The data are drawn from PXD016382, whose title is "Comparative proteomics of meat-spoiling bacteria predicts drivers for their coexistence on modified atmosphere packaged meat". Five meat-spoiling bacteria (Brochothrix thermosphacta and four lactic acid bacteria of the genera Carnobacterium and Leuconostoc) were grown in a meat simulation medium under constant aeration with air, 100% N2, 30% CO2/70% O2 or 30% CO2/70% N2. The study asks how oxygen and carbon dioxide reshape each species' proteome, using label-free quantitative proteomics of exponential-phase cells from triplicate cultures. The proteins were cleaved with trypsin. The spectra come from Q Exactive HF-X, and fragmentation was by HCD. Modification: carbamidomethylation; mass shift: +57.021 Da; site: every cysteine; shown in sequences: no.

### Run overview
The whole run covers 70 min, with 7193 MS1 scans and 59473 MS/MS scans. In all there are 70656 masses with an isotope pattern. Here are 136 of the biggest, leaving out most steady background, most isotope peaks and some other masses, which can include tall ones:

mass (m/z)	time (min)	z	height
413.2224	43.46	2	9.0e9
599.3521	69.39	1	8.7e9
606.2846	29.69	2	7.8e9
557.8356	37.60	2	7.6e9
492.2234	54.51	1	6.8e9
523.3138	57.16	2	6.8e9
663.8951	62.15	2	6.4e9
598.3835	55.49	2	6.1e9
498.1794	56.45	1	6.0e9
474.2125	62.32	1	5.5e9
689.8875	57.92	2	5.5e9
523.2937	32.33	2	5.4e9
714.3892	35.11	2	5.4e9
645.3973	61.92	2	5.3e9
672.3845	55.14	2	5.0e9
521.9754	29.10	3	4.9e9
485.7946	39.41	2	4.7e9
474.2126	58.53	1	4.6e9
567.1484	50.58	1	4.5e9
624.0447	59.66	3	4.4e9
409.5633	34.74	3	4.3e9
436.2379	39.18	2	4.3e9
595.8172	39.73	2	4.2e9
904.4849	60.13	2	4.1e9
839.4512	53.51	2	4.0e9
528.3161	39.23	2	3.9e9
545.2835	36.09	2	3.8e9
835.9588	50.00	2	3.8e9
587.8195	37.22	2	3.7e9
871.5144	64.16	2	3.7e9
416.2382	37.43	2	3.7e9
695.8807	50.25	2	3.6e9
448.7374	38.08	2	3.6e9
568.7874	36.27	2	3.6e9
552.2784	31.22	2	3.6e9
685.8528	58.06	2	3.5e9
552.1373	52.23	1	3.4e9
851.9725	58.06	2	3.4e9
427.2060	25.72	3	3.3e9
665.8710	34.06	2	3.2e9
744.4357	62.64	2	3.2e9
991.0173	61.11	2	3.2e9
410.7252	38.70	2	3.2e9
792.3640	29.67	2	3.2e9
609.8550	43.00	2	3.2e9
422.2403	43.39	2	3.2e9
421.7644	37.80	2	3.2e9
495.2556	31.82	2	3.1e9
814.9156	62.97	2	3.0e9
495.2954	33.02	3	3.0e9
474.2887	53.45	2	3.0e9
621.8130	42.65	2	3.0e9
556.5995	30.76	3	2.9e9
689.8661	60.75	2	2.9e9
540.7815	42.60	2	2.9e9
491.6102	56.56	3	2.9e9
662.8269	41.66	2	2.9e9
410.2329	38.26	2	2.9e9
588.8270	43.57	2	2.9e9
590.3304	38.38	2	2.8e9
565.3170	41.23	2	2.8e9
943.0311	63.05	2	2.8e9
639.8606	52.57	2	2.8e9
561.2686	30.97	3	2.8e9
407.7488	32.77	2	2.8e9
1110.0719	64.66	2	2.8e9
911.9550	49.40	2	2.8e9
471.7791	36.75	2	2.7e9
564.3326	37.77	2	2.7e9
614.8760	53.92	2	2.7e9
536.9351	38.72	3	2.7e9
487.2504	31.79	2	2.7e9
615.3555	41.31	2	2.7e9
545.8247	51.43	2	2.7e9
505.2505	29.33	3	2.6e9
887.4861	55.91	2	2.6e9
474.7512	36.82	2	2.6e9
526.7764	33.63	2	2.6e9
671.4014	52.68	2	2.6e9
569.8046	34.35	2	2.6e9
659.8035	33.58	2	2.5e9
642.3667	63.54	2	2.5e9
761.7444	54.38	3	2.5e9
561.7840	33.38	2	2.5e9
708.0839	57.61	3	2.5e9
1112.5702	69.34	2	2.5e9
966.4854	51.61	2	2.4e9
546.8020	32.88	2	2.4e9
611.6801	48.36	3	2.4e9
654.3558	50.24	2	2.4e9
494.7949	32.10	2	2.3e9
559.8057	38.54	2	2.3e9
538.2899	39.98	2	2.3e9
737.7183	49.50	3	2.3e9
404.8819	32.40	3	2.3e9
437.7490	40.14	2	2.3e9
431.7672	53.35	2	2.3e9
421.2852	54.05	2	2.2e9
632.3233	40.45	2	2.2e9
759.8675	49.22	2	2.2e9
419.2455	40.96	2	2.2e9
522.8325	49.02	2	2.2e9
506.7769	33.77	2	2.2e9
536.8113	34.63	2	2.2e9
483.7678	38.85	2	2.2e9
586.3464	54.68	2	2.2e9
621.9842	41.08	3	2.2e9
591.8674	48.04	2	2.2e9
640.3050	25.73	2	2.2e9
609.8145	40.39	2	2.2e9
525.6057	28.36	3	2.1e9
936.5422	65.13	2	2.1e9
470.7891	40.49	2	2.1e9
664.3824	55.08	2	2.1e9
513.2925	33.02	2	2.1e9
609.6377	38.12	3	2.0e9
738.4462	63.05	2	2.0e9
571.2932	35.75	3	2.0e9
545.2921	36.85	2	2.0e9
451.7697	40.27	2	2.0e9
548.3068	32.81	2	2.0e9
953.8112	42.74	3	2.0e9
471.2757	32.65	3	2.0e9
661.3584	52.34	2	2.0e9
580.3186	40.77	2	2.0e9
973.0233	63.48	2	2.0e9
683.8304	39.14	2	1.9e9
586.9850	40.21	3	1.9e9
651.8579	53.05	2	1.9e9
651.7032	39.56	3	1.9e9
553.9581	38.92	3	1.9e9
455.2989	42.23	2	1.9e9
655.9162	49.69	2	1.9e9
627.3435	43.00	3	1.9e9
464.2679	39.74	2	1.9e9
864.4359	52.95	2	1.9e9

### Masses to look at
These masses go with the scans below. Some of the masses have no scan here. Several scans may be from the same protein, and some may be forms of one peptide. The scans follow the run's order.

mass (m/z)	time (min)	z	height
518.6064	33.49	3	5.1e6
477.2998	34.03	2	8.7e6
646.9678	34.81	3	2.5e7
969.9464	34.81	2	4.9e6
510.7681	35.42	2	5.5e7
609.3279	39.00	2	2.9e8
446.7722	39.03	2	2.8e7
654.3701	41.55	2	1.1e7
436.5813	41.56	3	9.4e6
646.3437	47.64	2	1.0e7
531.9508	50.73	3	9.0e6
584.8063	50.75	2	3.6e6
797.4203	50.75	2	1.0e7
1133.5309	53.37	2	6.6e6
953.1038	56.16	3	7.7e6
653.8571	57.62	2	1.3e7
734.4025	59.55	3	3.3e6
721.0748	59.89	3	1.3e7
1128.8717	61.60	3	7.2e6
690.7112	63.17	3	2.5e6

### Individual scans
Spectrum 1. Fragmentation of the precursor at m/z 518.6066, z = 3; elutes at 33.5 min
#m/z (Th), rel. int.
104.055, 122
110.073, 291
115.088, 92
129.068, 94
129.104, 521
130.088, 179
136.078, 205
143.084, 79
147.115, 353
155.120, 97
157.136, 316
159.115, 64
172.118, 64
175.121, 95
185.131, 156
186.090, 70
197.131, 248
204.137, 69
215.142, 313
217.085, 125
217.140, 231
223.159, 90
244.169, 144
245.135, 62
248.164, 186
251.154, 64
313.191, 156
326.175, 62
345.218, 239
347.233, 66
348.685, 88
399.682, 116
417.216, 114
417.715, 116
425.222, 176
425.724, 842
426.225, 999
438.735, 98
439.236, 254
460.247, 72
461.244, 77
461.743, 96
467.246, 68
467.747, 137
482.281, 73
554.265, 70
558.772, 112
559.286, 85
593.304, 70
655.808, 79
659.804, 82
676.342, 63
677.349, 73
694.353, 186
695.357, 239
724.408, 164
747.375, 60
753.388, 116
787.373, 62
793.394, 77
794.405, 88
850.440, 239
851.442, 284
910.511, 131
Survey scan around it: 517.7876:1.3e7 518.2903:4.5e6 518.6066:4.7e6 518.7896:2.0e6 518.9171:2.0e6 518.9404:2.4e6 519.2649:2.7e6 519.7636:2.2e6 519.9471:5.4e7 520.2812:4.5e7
Ion assignments: 110.073 [imm H] | 129.104 [y1-H2O] | 130.088 [y1-NH3] | 147.115 [y1] | 215.142 [a2] | 248.164 [y2] | 326.175 [b3-H2O] | 345.218 [y3] | 482.281 [y4] | 724.408 [y6] | 910.511 [y8]
Peptide call: EITDGQSVEIHPTK
Est. probability: 90%
Could also be: none
From: Heme sensor protein HssS (CKN69_07855, A0A7Z8CYC7)

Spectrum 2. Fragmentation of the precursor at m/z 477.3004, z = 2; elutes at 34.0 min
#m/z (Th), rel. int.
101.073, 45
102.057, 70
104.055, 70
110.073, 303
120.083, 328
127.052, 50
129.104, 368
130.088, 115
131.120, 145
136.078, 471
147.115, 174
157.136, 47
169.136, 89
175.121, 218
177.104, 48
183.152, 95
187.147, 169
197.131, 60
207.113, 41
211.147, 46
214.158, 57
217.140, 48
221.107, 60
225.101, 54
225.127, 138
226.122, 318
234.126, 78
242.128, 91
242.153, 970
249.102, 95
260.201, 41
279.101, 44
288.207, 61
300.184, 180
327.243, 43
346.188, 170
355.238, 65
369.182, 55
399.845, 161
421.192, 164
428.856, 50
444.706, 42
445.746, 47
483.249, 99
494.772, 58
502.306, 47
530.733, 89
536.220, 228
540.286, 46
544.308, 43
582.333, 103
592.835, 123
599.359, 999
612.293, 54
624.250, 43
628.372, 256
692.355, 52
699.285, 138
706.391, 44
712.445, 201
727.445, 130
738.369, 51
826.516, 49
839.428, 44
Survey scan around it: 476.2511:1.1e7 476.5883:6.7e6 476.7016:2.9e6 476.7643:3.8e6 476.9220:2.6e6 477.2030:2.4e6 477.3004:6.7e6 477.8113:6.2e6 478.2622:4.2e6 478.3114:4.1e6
Ion assignments: -
Peptide call: unassigned

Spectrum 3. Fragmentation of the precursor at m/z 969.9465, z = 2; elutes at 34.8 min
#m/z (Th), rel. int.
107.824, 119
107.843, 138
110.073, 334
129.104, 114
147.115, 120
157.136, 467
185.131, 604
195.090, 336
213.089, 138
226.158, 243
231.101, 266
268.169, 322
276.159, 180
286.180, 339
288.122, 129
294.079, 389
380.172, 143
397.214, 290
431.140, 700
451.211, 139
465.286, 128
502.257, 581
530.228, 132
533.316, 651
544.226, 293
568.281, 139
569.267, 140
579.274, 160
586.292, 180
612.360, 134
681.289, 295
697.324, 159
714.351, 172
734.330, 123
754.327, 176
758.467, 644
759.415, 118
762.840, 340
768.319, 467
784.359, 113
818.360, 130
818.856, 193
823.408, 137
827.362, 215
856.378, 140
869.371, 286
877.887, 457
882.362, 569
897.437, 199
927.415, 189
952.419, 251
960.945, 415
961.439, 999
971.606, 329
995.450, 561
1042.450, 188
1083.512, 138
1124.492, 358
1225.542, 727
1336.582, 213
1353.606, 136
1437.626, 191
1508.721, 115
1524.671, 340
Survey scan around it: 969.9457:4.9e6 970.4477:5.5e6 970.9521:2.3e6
Ion assignments: 110.073 [imm H] | 157.136 [a2] | 185.131 [b2] | 213.089 [internal TE-H2O] | 231.101 [internal TE] | 268.169 [b3-H2O] | 286.180 [b3] | 288.122 [internal TEG] | 294.079 [y2] | 397.214 [b4-H2O] | 431.140 [y3] | 544.226 [y4] | 568.281 [b6-H2O] | 569.267 [b6-NH3] | 586.292 [b6] | 681.289 [y5] | 697.324 [b7-NH3] | 714.351 [b7] | 734.330 [y12^2] | 754.327 [y13-NH3^2] | 762.840 [y13^2] | 768.319 [y6] | 818.360 [y14-H2O^2] | 818.856 [y14-H2O^2 isotope] | 823.408 [b15^2] | 827.362 [y14^2] | 869.371 [y15-NH3^2] | 877.887 [y15^2] | 882.362 [y7] | 927.415 [b9-NH3] | 960.945 [precursor-H2O^2] | 961.439 [precursor-NH3^2] | 995.450 [y8] | 1124.492 [y9] | 1225.542 [y10] | 1336.582 [y11-NH3] | 1353.606 [y11] | 1524.671 [y13]
Peptide call: ALTEGNQTELNSHLHCD
Est. probability: 99%
Could also be: none
From: SUF system NifU family Fe-S cluster assembly protein (MX635_10150, A0A2R8A2B4)

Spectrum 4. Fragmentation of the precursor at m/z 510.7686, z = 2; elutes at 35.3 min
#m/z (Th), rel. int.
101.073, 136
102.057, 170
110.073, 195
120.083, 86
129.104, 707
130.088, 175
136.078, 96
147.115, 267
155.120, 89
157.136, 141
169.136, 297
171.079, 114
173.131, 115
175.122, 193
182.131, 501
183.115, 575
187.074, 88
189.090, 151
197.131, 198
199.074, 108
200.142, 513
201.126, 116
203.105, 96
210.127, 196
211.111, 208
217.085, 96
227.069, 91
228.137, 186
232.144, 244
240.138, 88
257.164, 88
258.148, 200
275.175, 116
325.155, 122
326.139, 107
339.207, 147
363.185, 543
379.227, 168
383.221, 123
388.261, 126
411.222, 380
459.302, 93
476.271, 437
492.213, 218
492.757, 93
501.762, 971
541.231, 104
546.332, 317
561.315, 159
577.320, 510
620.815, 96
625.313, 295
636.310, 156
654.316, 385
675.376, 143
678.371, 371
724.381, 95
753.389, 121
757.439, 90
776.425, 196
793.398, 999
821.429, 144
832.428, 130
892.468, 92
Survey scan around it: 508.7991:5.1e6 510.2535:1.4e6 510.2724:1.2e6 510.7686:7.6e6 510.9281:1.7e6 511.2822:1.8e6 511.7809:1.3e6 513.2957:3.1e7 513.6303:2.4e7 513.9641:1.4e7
Ion assignments: 101.073 [a1] | 175.122 [y1] | 189.090 [internal DT-CO] | 199.074 [internal DT-H2O] | 200.142 [a2] | 203.105 [internal TT] | 210.127 [b2-H2O] | 211.111 [b2-NH3] | 217.085 [internal DT] | 228.137 [b2] | 232.144 [y2] | 325.155 [b3-H2O] | 326.139 [b3-NH3] | 363.185 [y3] | 476.271 [y4] | 501.762 [precursor-H2O^2] | 577.320 [y5] | 678.371 [y6] | 793.398 [y7] | 892.468 [y8]
Peptide call: QVDTTIMGR
Est. probability: 99%
Could also be: none
From: Dihydrofolate reductase family protein (MX635_13145, A0AAW8RGM6)

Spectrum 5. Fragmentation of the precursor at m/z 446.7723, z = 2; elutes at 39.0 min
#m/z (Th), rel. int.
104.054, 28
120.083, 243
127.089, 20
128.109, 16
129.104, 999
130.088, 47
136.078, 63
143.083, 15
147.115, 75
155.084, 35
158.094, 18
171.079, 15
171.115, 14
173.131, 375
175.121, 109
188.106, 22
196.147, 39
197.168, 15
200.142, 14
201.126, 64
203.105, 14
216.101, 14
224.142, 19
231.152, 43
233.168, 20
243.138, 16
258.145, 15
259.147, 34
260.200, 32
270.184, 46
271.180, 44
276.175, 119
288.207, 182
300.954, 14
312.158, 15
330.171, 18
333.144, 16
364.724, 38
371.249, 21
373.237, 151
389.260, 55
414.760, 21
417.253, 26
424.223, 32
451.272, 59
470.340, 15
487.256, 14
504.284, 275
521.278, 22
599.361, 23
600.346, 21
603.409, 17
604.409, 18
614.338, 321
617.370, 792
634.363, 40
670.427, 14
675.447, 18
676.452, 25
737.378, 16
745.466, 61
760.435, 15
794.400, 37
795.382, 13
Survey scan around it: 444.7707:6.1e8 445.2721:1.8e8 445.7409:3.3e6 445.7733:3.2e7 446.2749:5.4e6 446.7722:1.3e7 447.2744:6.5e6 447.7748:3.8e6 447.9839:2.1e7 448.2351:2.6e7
Ion assignments: 120.083 [imm F] | 158.094 [y1-NH3] | 173.131 [internal LS-CO] | 175.121 [y1] | 201.126 [internal LS] | 243.138 [internal EL] | 259.147 [b2-NH3] | 271.180 [y2-NH3] | 276.175 [b2] | 288.207 [y2] | 312.158 [internal LSE-H2O] | 330.171 [internal LSE] | 364.724 [y6-NH3^2] | 371.249 [b3-H2O] | 373.237 [y6^2] | 389.260 [b3] | 417.253 [y3] | 487.256 [y4-NH3] | 504.284 [y4] | 599.361 [y5-H2O] | 600.346 [y5-NH3] | 617.370 [y5] | 745.466 [y6]
Peptide call: FKLSELR
Est. probability: 99%
Could also be: none
From: Dihydrofolate reductase family protein (MX635_13145, A0AAW8RGM6)

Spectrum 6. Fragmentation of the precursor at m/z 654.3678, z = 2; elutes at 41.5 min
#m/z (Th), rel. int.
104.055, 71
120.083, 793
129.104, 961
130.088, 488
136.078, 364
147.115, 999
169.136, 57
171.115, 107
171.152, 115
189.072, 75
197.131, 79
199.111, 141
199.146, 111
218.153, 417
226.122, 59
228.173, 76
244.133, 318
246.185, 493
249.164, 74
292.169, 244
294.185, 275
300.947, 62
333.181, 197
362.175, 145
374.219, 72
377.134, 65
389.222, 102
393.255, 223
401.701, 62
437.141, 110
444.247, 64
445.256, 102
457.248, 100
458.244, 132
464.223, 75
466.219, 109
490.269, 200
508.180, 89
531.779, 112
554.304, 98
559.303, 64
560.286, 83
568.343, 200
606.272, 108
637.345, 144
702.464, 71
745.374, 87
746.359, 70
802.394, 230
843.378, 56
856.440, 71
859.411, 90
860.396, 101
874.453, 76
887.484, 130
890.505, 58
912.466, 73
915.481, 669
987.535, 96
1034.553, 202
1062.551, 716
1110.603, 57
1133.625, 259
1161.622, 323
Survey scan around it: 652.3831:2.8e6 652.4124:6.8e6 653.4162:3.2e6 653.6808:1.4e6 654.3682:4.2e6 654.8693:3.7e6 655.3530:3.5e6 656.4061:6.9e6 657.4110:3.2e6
Ion assignments: 120.083 [imm F] | 129.104 [y1-H2O] | 130.088 [y1-NH3] | 136.078 [imm Y] | 147.115 [y1] | 169.136 [internal PV-CO] | 197.131 [internal PV] | 228.173 [y2-H2O] | 246.185 [y2] | 393.255 [y3] | 401.701 [b7^2] | 458.244 [b8^2] | 531.779 [b9^2] | 568.343 [y9^2] | 606.272 [b5] | 702.464 [y6] | 802.394 [b7] | 887.484 [a8] | 915.481 [b8] | 1034.553 [a9] | 1062.551 [b9] | 1133.625 [a10] | 1161.622 [b10]
Peptide call: GDNYRPVIFVK
Est. probability: 99%
Could also be: none
From: Peptide methionine sulfoxide reductase MsrA (msrA, A0A2R8A0C6)

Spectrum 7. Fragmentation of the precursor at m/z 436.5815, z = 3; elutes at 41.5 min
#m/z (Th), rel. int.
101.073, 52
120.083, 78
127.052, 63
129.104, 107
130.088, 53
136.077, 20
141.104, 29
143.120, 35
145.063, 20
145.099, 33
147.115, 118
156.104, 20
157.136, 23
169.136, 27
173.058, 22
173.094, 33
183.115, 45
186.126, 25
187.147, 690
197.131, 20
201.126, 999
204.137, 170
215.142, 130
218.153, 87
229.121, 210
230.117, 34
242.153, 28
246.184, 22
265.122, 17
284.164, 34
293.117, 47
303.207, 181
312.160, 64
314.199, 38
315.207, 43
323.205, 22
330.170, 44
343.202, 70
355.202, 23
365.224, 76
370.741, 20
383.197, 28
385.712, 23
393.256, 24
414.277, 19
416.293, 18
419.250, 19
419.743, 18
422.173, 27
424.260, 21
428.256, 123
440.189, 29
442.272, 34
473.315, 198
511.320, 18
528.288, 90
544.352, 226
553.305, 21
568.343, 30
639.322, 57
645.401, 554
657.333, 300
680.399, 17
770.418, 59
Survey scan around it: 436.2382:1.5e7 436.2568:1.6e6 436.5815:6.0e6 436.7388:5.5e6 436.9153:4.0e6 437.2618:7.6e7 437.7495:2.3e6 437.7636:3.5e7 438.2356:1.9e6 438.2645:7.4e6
Same neutral mass as scan 6, at another charge and at about the same time. Shared peaks include scan 6's y1, y2, y3 and y9^2.
Ion assignments: 120.083 [imm F] | 129.104 [y1-H2O] | 130.088 [y1-NH3] | 136.077 [imm Y] | 145.063 [a2] | 147.115 [y1] | 173.058 [b2] | 197.131 [y3^2] | 246.184 [y2] | 303.207 [y5^2] | 393.256 [y3] | 511.320 [y8^2] | 568.343 [y9^2]
Peptide call: GDNYRPVIFVK
Est. probability: 90%
Could also be: none
From: Peptide methionine sulfoxide reductase MsrA (msrA, A0A2R8A0C6)
Probably mixed in: DLTAGIVGK (2+, m/z 437.26): 204.137 [y2] | 229.121 [b2] | 330.170 [b3] | 416.293 [y4] | 473.315 [y5] | 544.352 [y6] | 645.401 [y7]

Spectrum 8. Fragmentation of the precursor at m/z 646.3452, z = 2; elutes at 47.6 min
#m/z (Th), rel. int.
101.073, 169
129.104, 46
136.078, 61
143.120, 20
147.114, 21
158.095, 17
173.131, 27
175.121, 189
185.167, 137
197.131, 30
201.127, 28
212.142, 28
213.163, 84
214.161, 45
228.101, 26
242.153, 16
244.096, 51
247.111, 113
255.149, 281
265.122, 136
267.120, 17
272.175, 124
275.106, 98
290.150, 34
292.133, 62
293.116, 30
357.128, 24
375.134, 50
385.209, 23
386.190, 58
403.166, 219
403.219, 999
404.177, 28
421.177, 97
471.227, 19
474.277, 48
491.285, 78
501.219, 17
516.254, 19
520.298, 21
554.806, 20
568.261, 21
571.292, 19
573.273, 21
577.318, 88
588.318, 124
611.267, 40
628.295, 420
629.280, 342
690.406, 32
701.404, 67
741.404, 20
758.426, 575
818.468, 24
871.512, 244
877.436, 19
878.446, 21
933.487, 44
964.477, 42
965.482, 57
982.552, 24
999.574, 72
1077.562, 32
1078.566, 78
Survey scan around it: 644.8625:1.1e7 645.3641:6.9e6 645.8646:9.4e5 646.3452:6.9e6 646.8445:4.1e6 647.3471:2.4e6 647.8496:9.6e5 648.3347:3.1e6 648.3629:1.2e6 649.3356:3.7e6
Ion assignments: 101.073 [imm Q] | 136.078 [imm Y] | 158.095 [y1-NH3] | 175.121 [y1] | 265.122 [a2] | 275.106 [b2-H2O] | 290.150 [y2] | 293.116 [b2] | 403.166 [b3-H2O] | 421.177 [b3] | 474.277 [y4] | 491.285 [y9-H2O^2] | 516.254 [b4-H2O] | 571.292 [y5-NH3] | 573.273 [b5-H2O] | 588.318 [y5] | 701.404 [y6] | 741.404 [y7-NH3] | 758.426 [y7] | 871.512 [y8] | 982.552 [y9-NH3] | 999.574 [y9]
Peptide call: EYQIGLNAIDR
Est. probability: 99%
Could also be: none
From: PRD domain-containing protein (MX635_09635, A0AAW8REW7)

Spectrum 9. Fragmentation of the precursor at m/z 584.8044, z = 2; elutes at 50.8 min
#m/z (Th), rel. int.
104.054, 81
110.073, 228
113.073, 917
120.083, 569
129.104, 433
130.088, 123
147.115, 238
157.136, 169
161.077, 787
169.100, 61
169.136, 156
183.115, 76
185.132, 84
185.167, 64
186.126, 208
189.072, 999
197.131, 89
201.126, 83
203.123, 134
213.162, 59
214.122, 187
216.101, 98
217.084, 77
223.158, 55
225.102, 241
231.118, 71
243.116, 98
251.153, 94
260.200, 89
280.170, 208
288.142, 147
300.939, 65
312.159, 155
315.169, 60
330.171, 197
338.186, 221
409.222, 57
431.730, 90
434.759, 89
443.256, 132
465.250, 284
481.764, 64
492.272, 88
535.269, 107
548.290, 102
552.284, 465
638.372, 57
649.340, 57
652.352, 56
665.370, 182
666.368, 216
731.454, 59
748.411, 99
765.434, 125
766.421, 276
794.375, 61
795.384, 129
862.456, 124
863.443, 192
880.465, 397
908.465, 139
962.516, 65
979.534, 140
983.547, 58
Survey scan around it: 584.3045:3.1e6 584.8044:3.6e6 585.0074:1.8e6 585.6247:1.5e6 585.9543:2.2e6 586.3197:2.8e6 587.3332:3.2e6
Ion assignments: -
Peptide call: no peptide assigned

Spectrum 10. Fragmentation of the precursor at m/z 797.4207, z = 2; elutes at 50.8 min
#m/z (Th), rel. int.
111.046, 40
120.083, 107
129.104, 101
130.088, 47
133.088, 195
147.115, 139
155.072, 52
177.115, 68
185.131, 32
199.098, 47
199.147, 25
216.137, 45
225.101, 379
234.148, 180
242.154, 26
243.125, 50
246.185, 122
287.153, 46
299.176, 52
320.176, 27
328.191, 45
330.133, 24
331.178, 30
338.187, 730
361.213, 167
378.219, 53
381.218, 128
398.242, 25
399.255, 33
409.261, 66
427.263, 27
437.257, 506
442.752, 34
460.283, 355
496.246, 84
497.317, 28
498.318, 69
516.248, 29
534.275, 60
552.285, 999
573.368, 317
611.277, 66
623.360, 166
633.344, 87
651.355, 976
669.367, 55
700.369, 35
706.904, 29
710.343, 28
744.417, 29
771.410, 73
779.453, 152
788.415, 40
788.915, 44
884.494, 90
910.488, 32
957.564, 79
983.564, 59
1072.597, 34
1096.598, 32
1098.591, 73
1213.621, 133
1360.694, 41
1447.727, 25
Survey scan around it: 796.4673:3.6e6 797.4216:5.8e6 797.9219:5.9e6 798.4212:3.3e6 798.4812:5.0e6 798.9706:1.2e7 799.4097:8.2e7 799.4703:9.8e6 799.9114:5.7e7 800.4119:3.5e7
Ion assignments: 120.083 [imm F] | 129.104 [y1-H2O] | 130.088 [y1-NH3] | 147.115 [y1] | 216.137 [y2-H2O] | 234.148 [y2] | 381.218 [y3] | 442.752 [b8^2] | 496.246 [y4] | 516.248 [b4] | 611.277 [y5] | 700.369 [b6] | 710.343 [y6] | 771.410 [b7] | 788.415 [precursor-H2O^2] | 788.915 [precursor-H2O^2 isotope] | 884.494 [b8] | 983.564 [b9] | 1098.591 [b10] | 1213.621 [b11] | 1360.694 [b12] | 1447.727 [b13]
Peptide call: TREEALALVDDFSK
Est. probability: 99%
Could also be: none
From: SUF system NifU family Fe-S cluster assembly protein (MX635_10150, A0A2R8A2B4)

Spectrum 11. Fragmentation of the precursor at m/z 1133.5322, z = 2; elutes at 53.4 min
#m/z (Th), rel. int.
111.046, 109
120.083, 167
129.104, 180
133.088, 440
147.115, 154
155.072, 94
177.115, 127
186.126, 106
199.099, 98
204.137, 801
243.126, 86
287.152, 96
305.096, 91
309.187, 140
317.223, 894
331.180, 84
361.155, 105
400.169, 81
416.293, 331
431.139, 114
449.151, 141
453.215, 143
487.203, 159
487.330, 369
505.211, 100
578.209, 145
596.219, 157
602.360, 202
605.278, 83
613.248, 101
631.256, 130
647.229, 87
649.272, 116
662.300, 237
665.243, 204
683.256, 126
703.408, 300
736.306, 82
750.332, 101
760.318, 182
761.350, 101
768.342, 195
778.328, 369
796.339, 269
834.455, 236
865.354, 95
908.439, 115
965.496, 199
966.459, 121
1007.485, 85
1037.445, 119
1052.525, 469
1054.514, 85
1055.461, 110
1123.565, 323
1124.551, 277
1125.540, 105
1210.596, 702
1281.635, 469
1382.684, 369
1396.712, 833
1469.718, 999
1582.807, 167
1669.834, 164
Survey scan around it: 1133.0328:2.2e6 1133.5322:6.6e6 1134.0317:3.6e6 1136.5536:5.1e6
Ion assignments: 120.083 [imm F] | 129.104 [y1-H2O] | 147.115 [y1] | 186.126 [y2-H2O] | 204.137 [y2] | 305.096 [internal SGC] | 317.223 [y3] | 361.155 [b4-H2O] | 416.293 [y4] | 487.330 [y5] | 578.209 [b6-H2O] | 596.219 [b6] | 602.360 [y6] | 665.243 [b7-H2O] | 683.256 [b7] | 703.408 [y7] | 768.342 [a8] | 778.328 [b8-H2O] | 796.339 [b8] | 834.455 [y8] | 965.496 [y9] | 1037.445 [b11-H2O] | 1052.525 [y10] | 1055.461 [b11] | 1123.565 [y11] | 1210.596 [y12] | 1281.635 [y13] | 1382.684 [y14] | 1469.718 [y15] | 1582.807 [y16] | 1669.834 [y17]
Peptide call: FSGSGCSISTASASMMTDAVIGK at M+1
Est. probability: 99%
Could also be: none
From: SUF system NifU family Fe-S cluster assembly protein (MX635_10150, A0A2R8A2B4)

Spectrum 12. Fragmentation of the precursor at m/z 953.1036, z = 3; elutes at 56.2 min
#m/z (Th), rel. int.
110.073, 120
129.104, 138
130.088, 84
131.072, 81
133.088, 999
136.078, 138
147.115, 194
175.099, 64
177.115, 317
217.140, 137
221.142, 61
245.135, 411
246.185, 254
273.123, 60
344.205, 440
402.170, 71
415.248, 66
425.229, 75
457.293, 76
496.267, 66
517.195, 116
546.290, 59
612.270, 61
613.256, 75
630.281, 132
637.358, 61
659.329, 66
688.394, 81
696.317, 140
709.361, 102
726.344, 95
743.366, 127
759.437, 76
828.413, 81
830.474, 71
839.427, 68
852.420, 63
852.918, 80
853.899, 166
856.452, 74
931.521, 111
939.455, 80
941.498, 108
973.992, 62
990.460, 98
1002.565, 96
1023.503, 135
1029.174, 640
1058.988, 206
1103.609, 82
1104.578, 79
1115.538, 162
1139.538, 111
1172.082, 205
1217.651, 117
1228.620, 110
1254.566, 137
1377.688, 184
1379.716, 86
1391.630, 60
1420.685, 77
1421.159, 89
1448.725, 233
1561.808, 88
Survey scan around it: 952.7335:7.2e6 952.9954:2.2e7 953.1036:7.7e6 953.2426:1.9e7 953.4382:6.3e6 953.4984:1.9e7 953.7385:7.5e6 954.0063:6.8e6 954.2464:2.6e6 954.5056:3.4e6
Ion assignments: 129.104 [y1-H2O] | 130.088 [y1-NH3] | 136.078 [imm Y] | 147.115 [y1] | 425.229 [y3] | 496.267 [y4] | 659.329 [y5] | 828.413 [b7] | 941.498 [b8]
Peptide call: KNGDLNWLYQTENDGDNGYYAFMK at M+1
Est. probability: 60%
Could also be: KNGDLNWLYQTENDGDN(deam)GYYAFMK (20%); KNGDLNWLYQTEN(deam)DGDNGYYAFMK (5%)
Either deamidation, or the instrument picked a heavier isotope.
From: Dihydrofolate reductase family protein (MX635_13145, A0AAW8RGM6)

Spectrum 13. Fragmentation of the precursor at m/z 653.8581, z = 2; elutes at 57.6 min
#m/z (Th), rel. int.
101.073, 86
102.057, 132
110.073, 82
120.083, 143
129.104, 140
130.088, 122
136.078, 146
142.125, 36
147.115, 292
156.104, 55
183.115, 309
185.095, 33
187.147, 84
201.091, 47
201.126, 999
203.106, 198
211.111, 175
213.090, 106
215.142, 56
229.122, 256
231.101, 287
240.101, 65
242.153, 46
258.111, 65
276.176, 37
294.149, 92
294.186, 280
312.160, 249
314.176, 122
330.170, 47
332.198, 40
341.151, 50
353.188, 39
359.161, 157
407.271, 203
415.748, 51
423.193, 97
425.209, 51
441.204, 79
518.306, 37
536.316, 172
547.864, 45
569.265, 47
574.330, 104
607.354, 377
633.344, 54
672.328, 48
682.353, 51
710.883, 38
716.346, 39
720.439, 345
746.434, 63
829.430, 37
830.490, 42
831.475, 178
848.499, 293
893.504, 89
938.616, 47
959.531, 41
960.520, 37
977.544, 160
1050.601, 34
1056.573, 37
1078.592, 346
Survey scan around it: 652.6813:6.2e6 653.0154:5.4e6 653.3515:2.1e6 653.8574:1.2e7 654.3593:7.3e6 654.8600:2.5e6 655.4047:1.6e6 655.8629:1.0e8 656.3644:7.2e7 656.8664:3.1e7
Ion assignments: 101.073 [imm Q] | 102.057 [a1] | 120.083 [imm F] | 129.104 [y1-H2O] | 130.088 [y1-NH3] | 147.115 [y1] | 201.091 [internal AE] | 201.126 [a2] | 203.106 [internal TE-CO] | 211.111 [b2-H2O] | 213.090 [internal TE-H2O] | 229.122 [b2] | 231.101 [internal TE] | 240.101 [internal EQ-H2O] | 242.153 [internal QL] | 258.111 [internal EQ] | 276.176 [y2-H2O] | 294.186 [y2] | 312.160 [b3-H2O] | 314.176 [internal LAE] | 330.170 [b3] | 341.151 [internal TEQ-H2O] | 359.161 [internal TEQ] | 407.271 [y3] | 415.748 [y7-H2O^2] | 441.204 [b4-H2O] | 518.306 [y4-H2O] | 536.316 [y4] | 569.265 [b5-H2O] | 607.354 [y5] | 682.353 [b6-H2O] | 720.439 [y6] | 830.490 [y7-H2O] | 831.475 [y7-NH3] | 848.499 [y7] | 959.531 [y8-H2O] | 960.520 [y8-NH3] | 977.544 [y8] | 1078.592 [y9]
Peptide call: EVTEQLAELFK
Est. probability: 99%
Could also be: none
From: PRD domain-containing protein (MX635_09635, A0AAW8REW7)

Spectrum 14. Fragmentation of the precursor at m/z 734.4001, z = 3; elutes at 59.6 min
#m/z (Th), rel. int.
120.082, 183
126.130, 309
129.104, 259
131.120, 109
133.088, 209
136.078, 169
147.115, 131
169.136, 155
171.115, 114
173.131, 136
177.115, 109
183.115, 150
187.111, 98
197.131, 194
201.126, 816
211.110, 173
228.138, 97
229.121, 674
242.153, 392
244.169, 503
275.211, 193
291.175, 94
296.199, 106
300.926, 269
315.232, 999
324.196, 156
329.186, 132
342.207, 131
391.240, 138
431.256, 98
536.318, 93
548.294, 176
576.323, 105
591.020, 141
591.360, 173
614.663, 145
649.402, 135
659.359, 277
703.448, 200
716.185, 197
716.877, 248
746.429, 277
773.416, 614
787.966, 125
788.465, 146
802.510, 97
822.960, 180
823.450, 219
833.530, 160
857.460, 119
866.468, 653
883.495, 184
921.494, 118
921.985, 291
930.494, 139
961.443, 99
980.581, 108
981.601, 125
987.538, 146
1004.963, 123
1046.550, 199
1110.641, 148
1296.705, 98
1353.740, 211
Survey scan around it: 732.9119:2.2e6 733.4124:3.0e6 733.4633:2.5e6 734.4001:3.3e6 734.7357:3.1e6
Ion assignments: 120.082 [imm F] | 129.104 [y1-H2O] | 136.078 [imm Y] | 147.115 [y1] | 171.115 [internal GI] | 187.111 [internal SV] | 201.126 [a2] | 211.110 [b2-H2O] | 229.121 [b2] | 242.153 [internal IQ] | 244.169 [y2] | 324.196 [b3-H2O] | 329.186 [internal IQS] | 342.207 [b3] | 391.240 [y3] | 576.323 [y5] | 659.359 [y12^2] | 716.877 [y13^2] | 746.429 [y7] | 773.416 [y14^2] | 822.960 [y15^2] | 857.460 [y16-H2O^2] | 866.468 [y16^2] | 883.495 [y8] | 921.494 [y17-H2O^2] | 921.985 [y17-NH3^2] | 930.494 [y17^2] | 1046.550 [y9]
Peptide call: EVIQSVLDGTIYHGIANFPK
Est. probability: 99%
Could also be: none
From: Heme sensor protein HssS (CKN69_07855, A0A7Z8CYC7)

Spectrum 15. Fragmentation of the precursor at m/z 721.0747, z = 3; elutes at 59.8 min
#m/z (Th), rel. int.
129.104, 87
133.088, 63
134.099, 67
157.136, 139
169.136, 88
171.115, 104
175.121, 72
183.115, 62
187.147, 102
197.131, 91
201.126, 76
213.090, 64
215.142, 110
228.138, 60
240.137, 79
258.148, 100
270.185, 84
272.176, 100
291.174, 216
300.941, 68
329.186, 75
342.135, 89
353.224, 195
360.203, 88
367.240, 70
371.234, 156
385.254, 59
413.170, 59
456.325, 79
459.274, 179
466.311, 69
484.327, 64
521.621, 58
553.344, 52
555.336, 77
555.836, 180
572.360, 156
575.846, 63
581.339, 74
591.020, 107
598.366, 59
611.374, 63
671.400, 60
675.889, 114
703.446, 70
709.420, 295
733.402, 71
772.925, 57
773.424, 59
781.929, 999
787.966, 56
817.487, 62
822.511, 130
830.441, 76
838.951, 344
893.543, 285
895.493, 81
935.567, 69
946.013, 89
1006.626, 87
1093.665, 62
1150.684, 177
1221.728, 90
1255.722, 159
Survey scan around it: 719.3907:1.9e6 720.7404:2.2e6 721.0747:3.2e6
Ion assignments: 171.115 [b2] | 175.121 [y1] | 183.115 [internal VT-H2O] | 187.147 [internal TL-CO] | 197.131 [internal TL-H2O] | 201.126 [internal VT] | 213.090 [internal PD] | 215.142 [internal TL] | 228.138 [internal LN] | 240.137 [internal GVT-H2O] | 258.148 [internal GVT] | 270.185 [b3] | 329.186 [internal TLN] | 342.135 [internal PDE] | 353.224 [b4-H2O] | 360.203 [y3] | 371.234 [b4] | 413.170 [internal PDEA] | 459.274 [y4] | 466.311 [b5-H2O] | 555.336 [y5-NH3] | 572.360 [y5] | 575.846 [y11^2] | 581.339 [b6-NH3] | 598.366 [b6] | 675.889 [y13^2] | 709.420 [y6] | 733.402 [y14^2] | 772.925 [y15-H2O^2] | 773.424 [y15-H2O^2 isotope] | 781.929 [y15^2] | 822.511 [y7] | 830.441 [y16-NH3^2] | 838.951 [y16^2] | 893.543 [y8] | 895.493 [y17^2] | 946.013 [y18^2] | 1006.626 [y9] | 1093.665 [y10] | 1150.684 [y11] | 1221.728 [y12]
Peptide call: LGVTLNPDEAGSIALHIVNAR at M+1
Est. probability: 99%
Could also be: none
From: PRD domain-containing protein (MX635_09635, A0AAW8REW7)

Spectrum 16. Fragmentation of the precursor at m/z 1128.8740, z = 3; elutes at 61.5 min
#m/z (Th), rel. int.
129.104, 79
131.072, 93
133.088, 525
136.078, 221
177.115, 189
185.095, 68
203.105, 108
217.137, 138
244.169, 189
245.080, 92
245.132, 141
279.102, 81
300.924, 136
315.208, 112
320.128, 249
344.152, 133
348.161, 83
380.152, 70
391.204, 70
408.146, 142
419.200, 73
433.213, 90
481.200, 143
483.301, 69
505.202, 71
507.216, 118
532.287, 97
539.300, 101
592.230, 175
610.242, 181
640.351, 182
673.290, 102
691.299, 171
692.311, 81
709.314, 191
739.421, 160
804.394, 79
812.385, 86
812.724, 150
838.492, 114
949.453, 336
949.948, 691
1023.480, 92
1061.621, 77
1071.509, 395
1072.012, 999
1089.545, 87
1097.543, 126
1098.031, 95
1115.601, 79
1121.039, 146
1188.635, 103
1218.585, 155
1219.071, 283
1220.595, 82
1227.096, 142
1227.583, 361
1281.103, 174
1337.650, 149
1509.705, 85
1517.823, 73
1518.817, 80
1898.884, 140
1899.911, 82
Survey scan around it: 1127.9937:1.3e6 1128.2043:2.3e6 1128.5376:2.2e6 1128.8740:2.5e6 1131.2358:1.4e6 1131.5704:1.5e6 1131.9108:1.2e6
Ion assignments: 129.104 [y1-H2O] | 136.078 [imm Y] | 185.095 [b2-H2O] | 203.105 [b2] | 244.169 [y2] | 315.208 [y3] | 320.128 [internal GFD] | 344.152 [internal DEV] | 348.161 [b3-H2O] | 380.152 [internal TYD] | 408.146 [internal YDE] | 419.200 [internal GFDV] | 433.213 [internal LGFD] | 481.200 [b4] | 507.216 [internal YDEV] | 539.300 [y5] | 592.230 [b5-H2O] | 610.242 [b5] | 640.351 [y6] | 691.299 [b6-H2O] | 709.314 [b6] | 739.421 [y7] | 804.394 [b7-H2O] | 838.492 [y8] | 949.453 [y16^2] | 949.948 [y16^2 isotope] | 1071.509 [y18^2] | 1072.012 [y18^2 isotope] | 1115.601 [y10] | 1121.039 [y19^2] | 1337.650 [b12]
Peptide call: TTYDEVLGFDVPFPYDDYENYVVTSHAPK at M+3
Est. probability: 50%
Could also be: TTYDEVLGFDVPFPYEDYDNYVVTSHAPK at M+3 (45%)
More than one peptide fits the precursor and some of the fragments.
From: Dihydrofolate reductase family protein (MX635_13145, A0AAW8RGM6), if the peptide is right

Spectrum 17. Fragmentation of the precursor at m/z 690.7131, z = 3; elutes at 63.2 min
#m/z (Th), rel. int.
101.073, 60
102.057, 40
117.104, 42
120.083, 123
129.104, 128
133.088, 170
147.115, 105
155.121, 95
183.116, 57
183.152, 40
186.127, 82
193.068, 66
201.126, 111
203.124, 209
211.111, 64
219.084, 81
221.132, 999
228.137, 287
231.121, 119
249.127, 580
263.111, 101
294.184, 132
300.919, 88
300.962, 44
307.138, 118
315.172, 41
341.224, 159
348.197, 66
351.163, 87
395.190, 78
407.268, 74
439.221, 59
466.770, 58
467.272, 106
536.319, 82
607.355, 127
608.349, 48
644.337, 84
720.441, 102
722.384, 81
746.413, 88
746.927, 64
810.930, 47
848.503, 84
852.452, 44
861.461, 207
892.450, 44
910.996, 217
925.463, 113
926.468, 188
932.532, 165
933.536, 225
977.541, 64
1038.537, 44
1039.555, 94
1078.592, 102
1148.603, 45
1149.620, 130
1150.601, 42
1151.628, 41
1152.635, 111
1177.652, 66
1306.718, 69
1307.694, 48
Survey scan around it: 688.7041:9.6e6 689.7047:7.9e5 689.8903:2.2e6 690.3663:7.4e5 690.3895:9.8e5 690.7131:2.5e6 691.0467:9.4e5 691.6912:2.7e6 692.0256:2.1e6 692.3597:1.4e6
Ion assignments: 101.073 [imm Q] | 102.057 [imm E] | 120.083 [imm F] | 129.104 [y1-H2O] | 147.115 [y1] | 183.116 [internal VT-H2O] | 186.127 [internal GK] | 201.126 [internal VT] | 221.132 [a2] | 249.127 [b2] | 294.184 [y2] | 315.172 [internal EGK] | 348.197 [b3] | 407.268 [y3] | 536.319 [y4] | 607.355 [y5] | 720.441 [y6] | 746.413 [y13^2] | 810.930 [y14^2] | 848.503 [y7] | 852.452 [y15-H2O^2] | 861.461 [y15^2] | 892.450 [b8] | 910.996 [y16^2] | 977.541 [y8] | 1078.592 [y9] | 1177.652 [y10] | 1306.718 [y11]
Peptide call: TFVTEGKEVTEQLAELFK at M+1
Est. probability: 99%
Could also be: none
From: PRD domain-containing protein (MX635_09635, A0AAW8REW7)

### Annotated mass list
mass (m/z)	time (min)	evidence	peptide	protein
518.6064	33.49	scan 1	EITDGQSVEIHPTK	Heme sensor protein HssS (A0A7Z8CYC7)
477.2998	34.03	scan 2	no label	-
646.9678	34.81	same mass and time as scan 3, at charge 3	ALTEGNQTELNSHLHCD	SUF system NifU family Fe-S cluster assembly protein (A0A2R8A2B4)
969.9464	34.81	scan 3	ALTEGNQTELNSHLHCD	SUF system NifU family Fe-S cluster assembly protein (A0A2R8A2B4)
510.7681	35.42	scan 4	QVDTTIMGR	Dihydrofolate reductase family protein (A0AAW8RGM6)
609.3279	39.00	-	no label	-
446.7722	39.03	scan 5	FKLSELR	Dihydrofolate reductase family protein (A0AAW8RGM6)
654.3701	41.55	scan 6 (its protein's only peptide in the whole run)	GDNYRPVIFVK	msrA (rests on one peptide)
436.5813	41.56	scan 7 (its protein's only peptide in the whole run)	GDNYRPVIFVK	msrA (rests on one peptide)
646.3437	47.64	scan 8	EYQIGLNAIDR	PRD domain-containing protein (A0AAW8REW7)
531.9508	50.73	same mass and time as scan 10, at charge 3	TREEALALVDDFSK	SUF system NifU family Fe-S cluster assembly protein (A0A2R8A2B4)
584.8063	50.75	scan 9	no label	-
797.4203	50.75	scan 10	TREEALALVDDFSK	SUF system NifU family Fe-S cluster assembly protein (A0A2R8A2B4)
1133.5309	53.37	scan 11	FSGSGCSISTASASMMTDAVIGK at M+1	SUF system NifU family Fe-S cluster assembly protein (A0A2R8A2B4)
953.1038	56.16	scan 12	KNGDLNWLYQTENDGDNGYYAFMK at M+1 (uncertain)	Dihydrofolate reductase family protein (A0AAW8RGM6)
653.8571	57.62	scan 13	EVTEQLAELFK	PRD domain-containing protein (A0AAW8REW7)
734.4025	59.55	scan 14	EVIQSVLDGTIYHGIANFPK	Heme sensor protein HssS (A0A7Z8CYC7)
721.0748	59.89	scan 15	LGVTLNPDEAGSIALHIVNAR at M+1	PRD domain-containing protein (A0AAW8REW7)
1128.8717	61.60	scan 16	TTYDEVLGFDVPFPYDDYENYVVTSHAPK at M+3 (uncertain)	Dihydrofolate reductase family protein (A0AAW8RGM6), if the peptide is right
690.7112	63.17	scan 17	TFVTEGKEVTEQLAELFK at M+1	PRD domain-containing protein (A0AAW8REW7)

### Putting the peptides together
- Scans 1 and 14: 2 peptides of Heme sensor protein HssS (CKN69_07855, A0A7Z8CYC7). These scans cover residues 100-119 and 200-213 of its 458 residues.
- Scans 3, 10 and 11: 3 peptides of SUF system NifU family Fe-S cluster assembly protein (MX635_10150, A0A2R8A2B4). These scans cover residues 61-97 and 139-155 of its 155 residues.
- Scans 4, 5 and 12: 3 peptides of Dihydrofolate reductase family protein (MX635_13145, A0AAW8RGM6). These scans cover residues 20-52 and 155-161 of its 174 residues. Scan 16 may belong here too.
- Scans 8, 13, 15 and 17: 4 peptides of PRD domain-containing protein (MX635_09635, A0AAW8REW7). These scans cover residues 47-64, 129-139 and 144-164 of its 277 residues.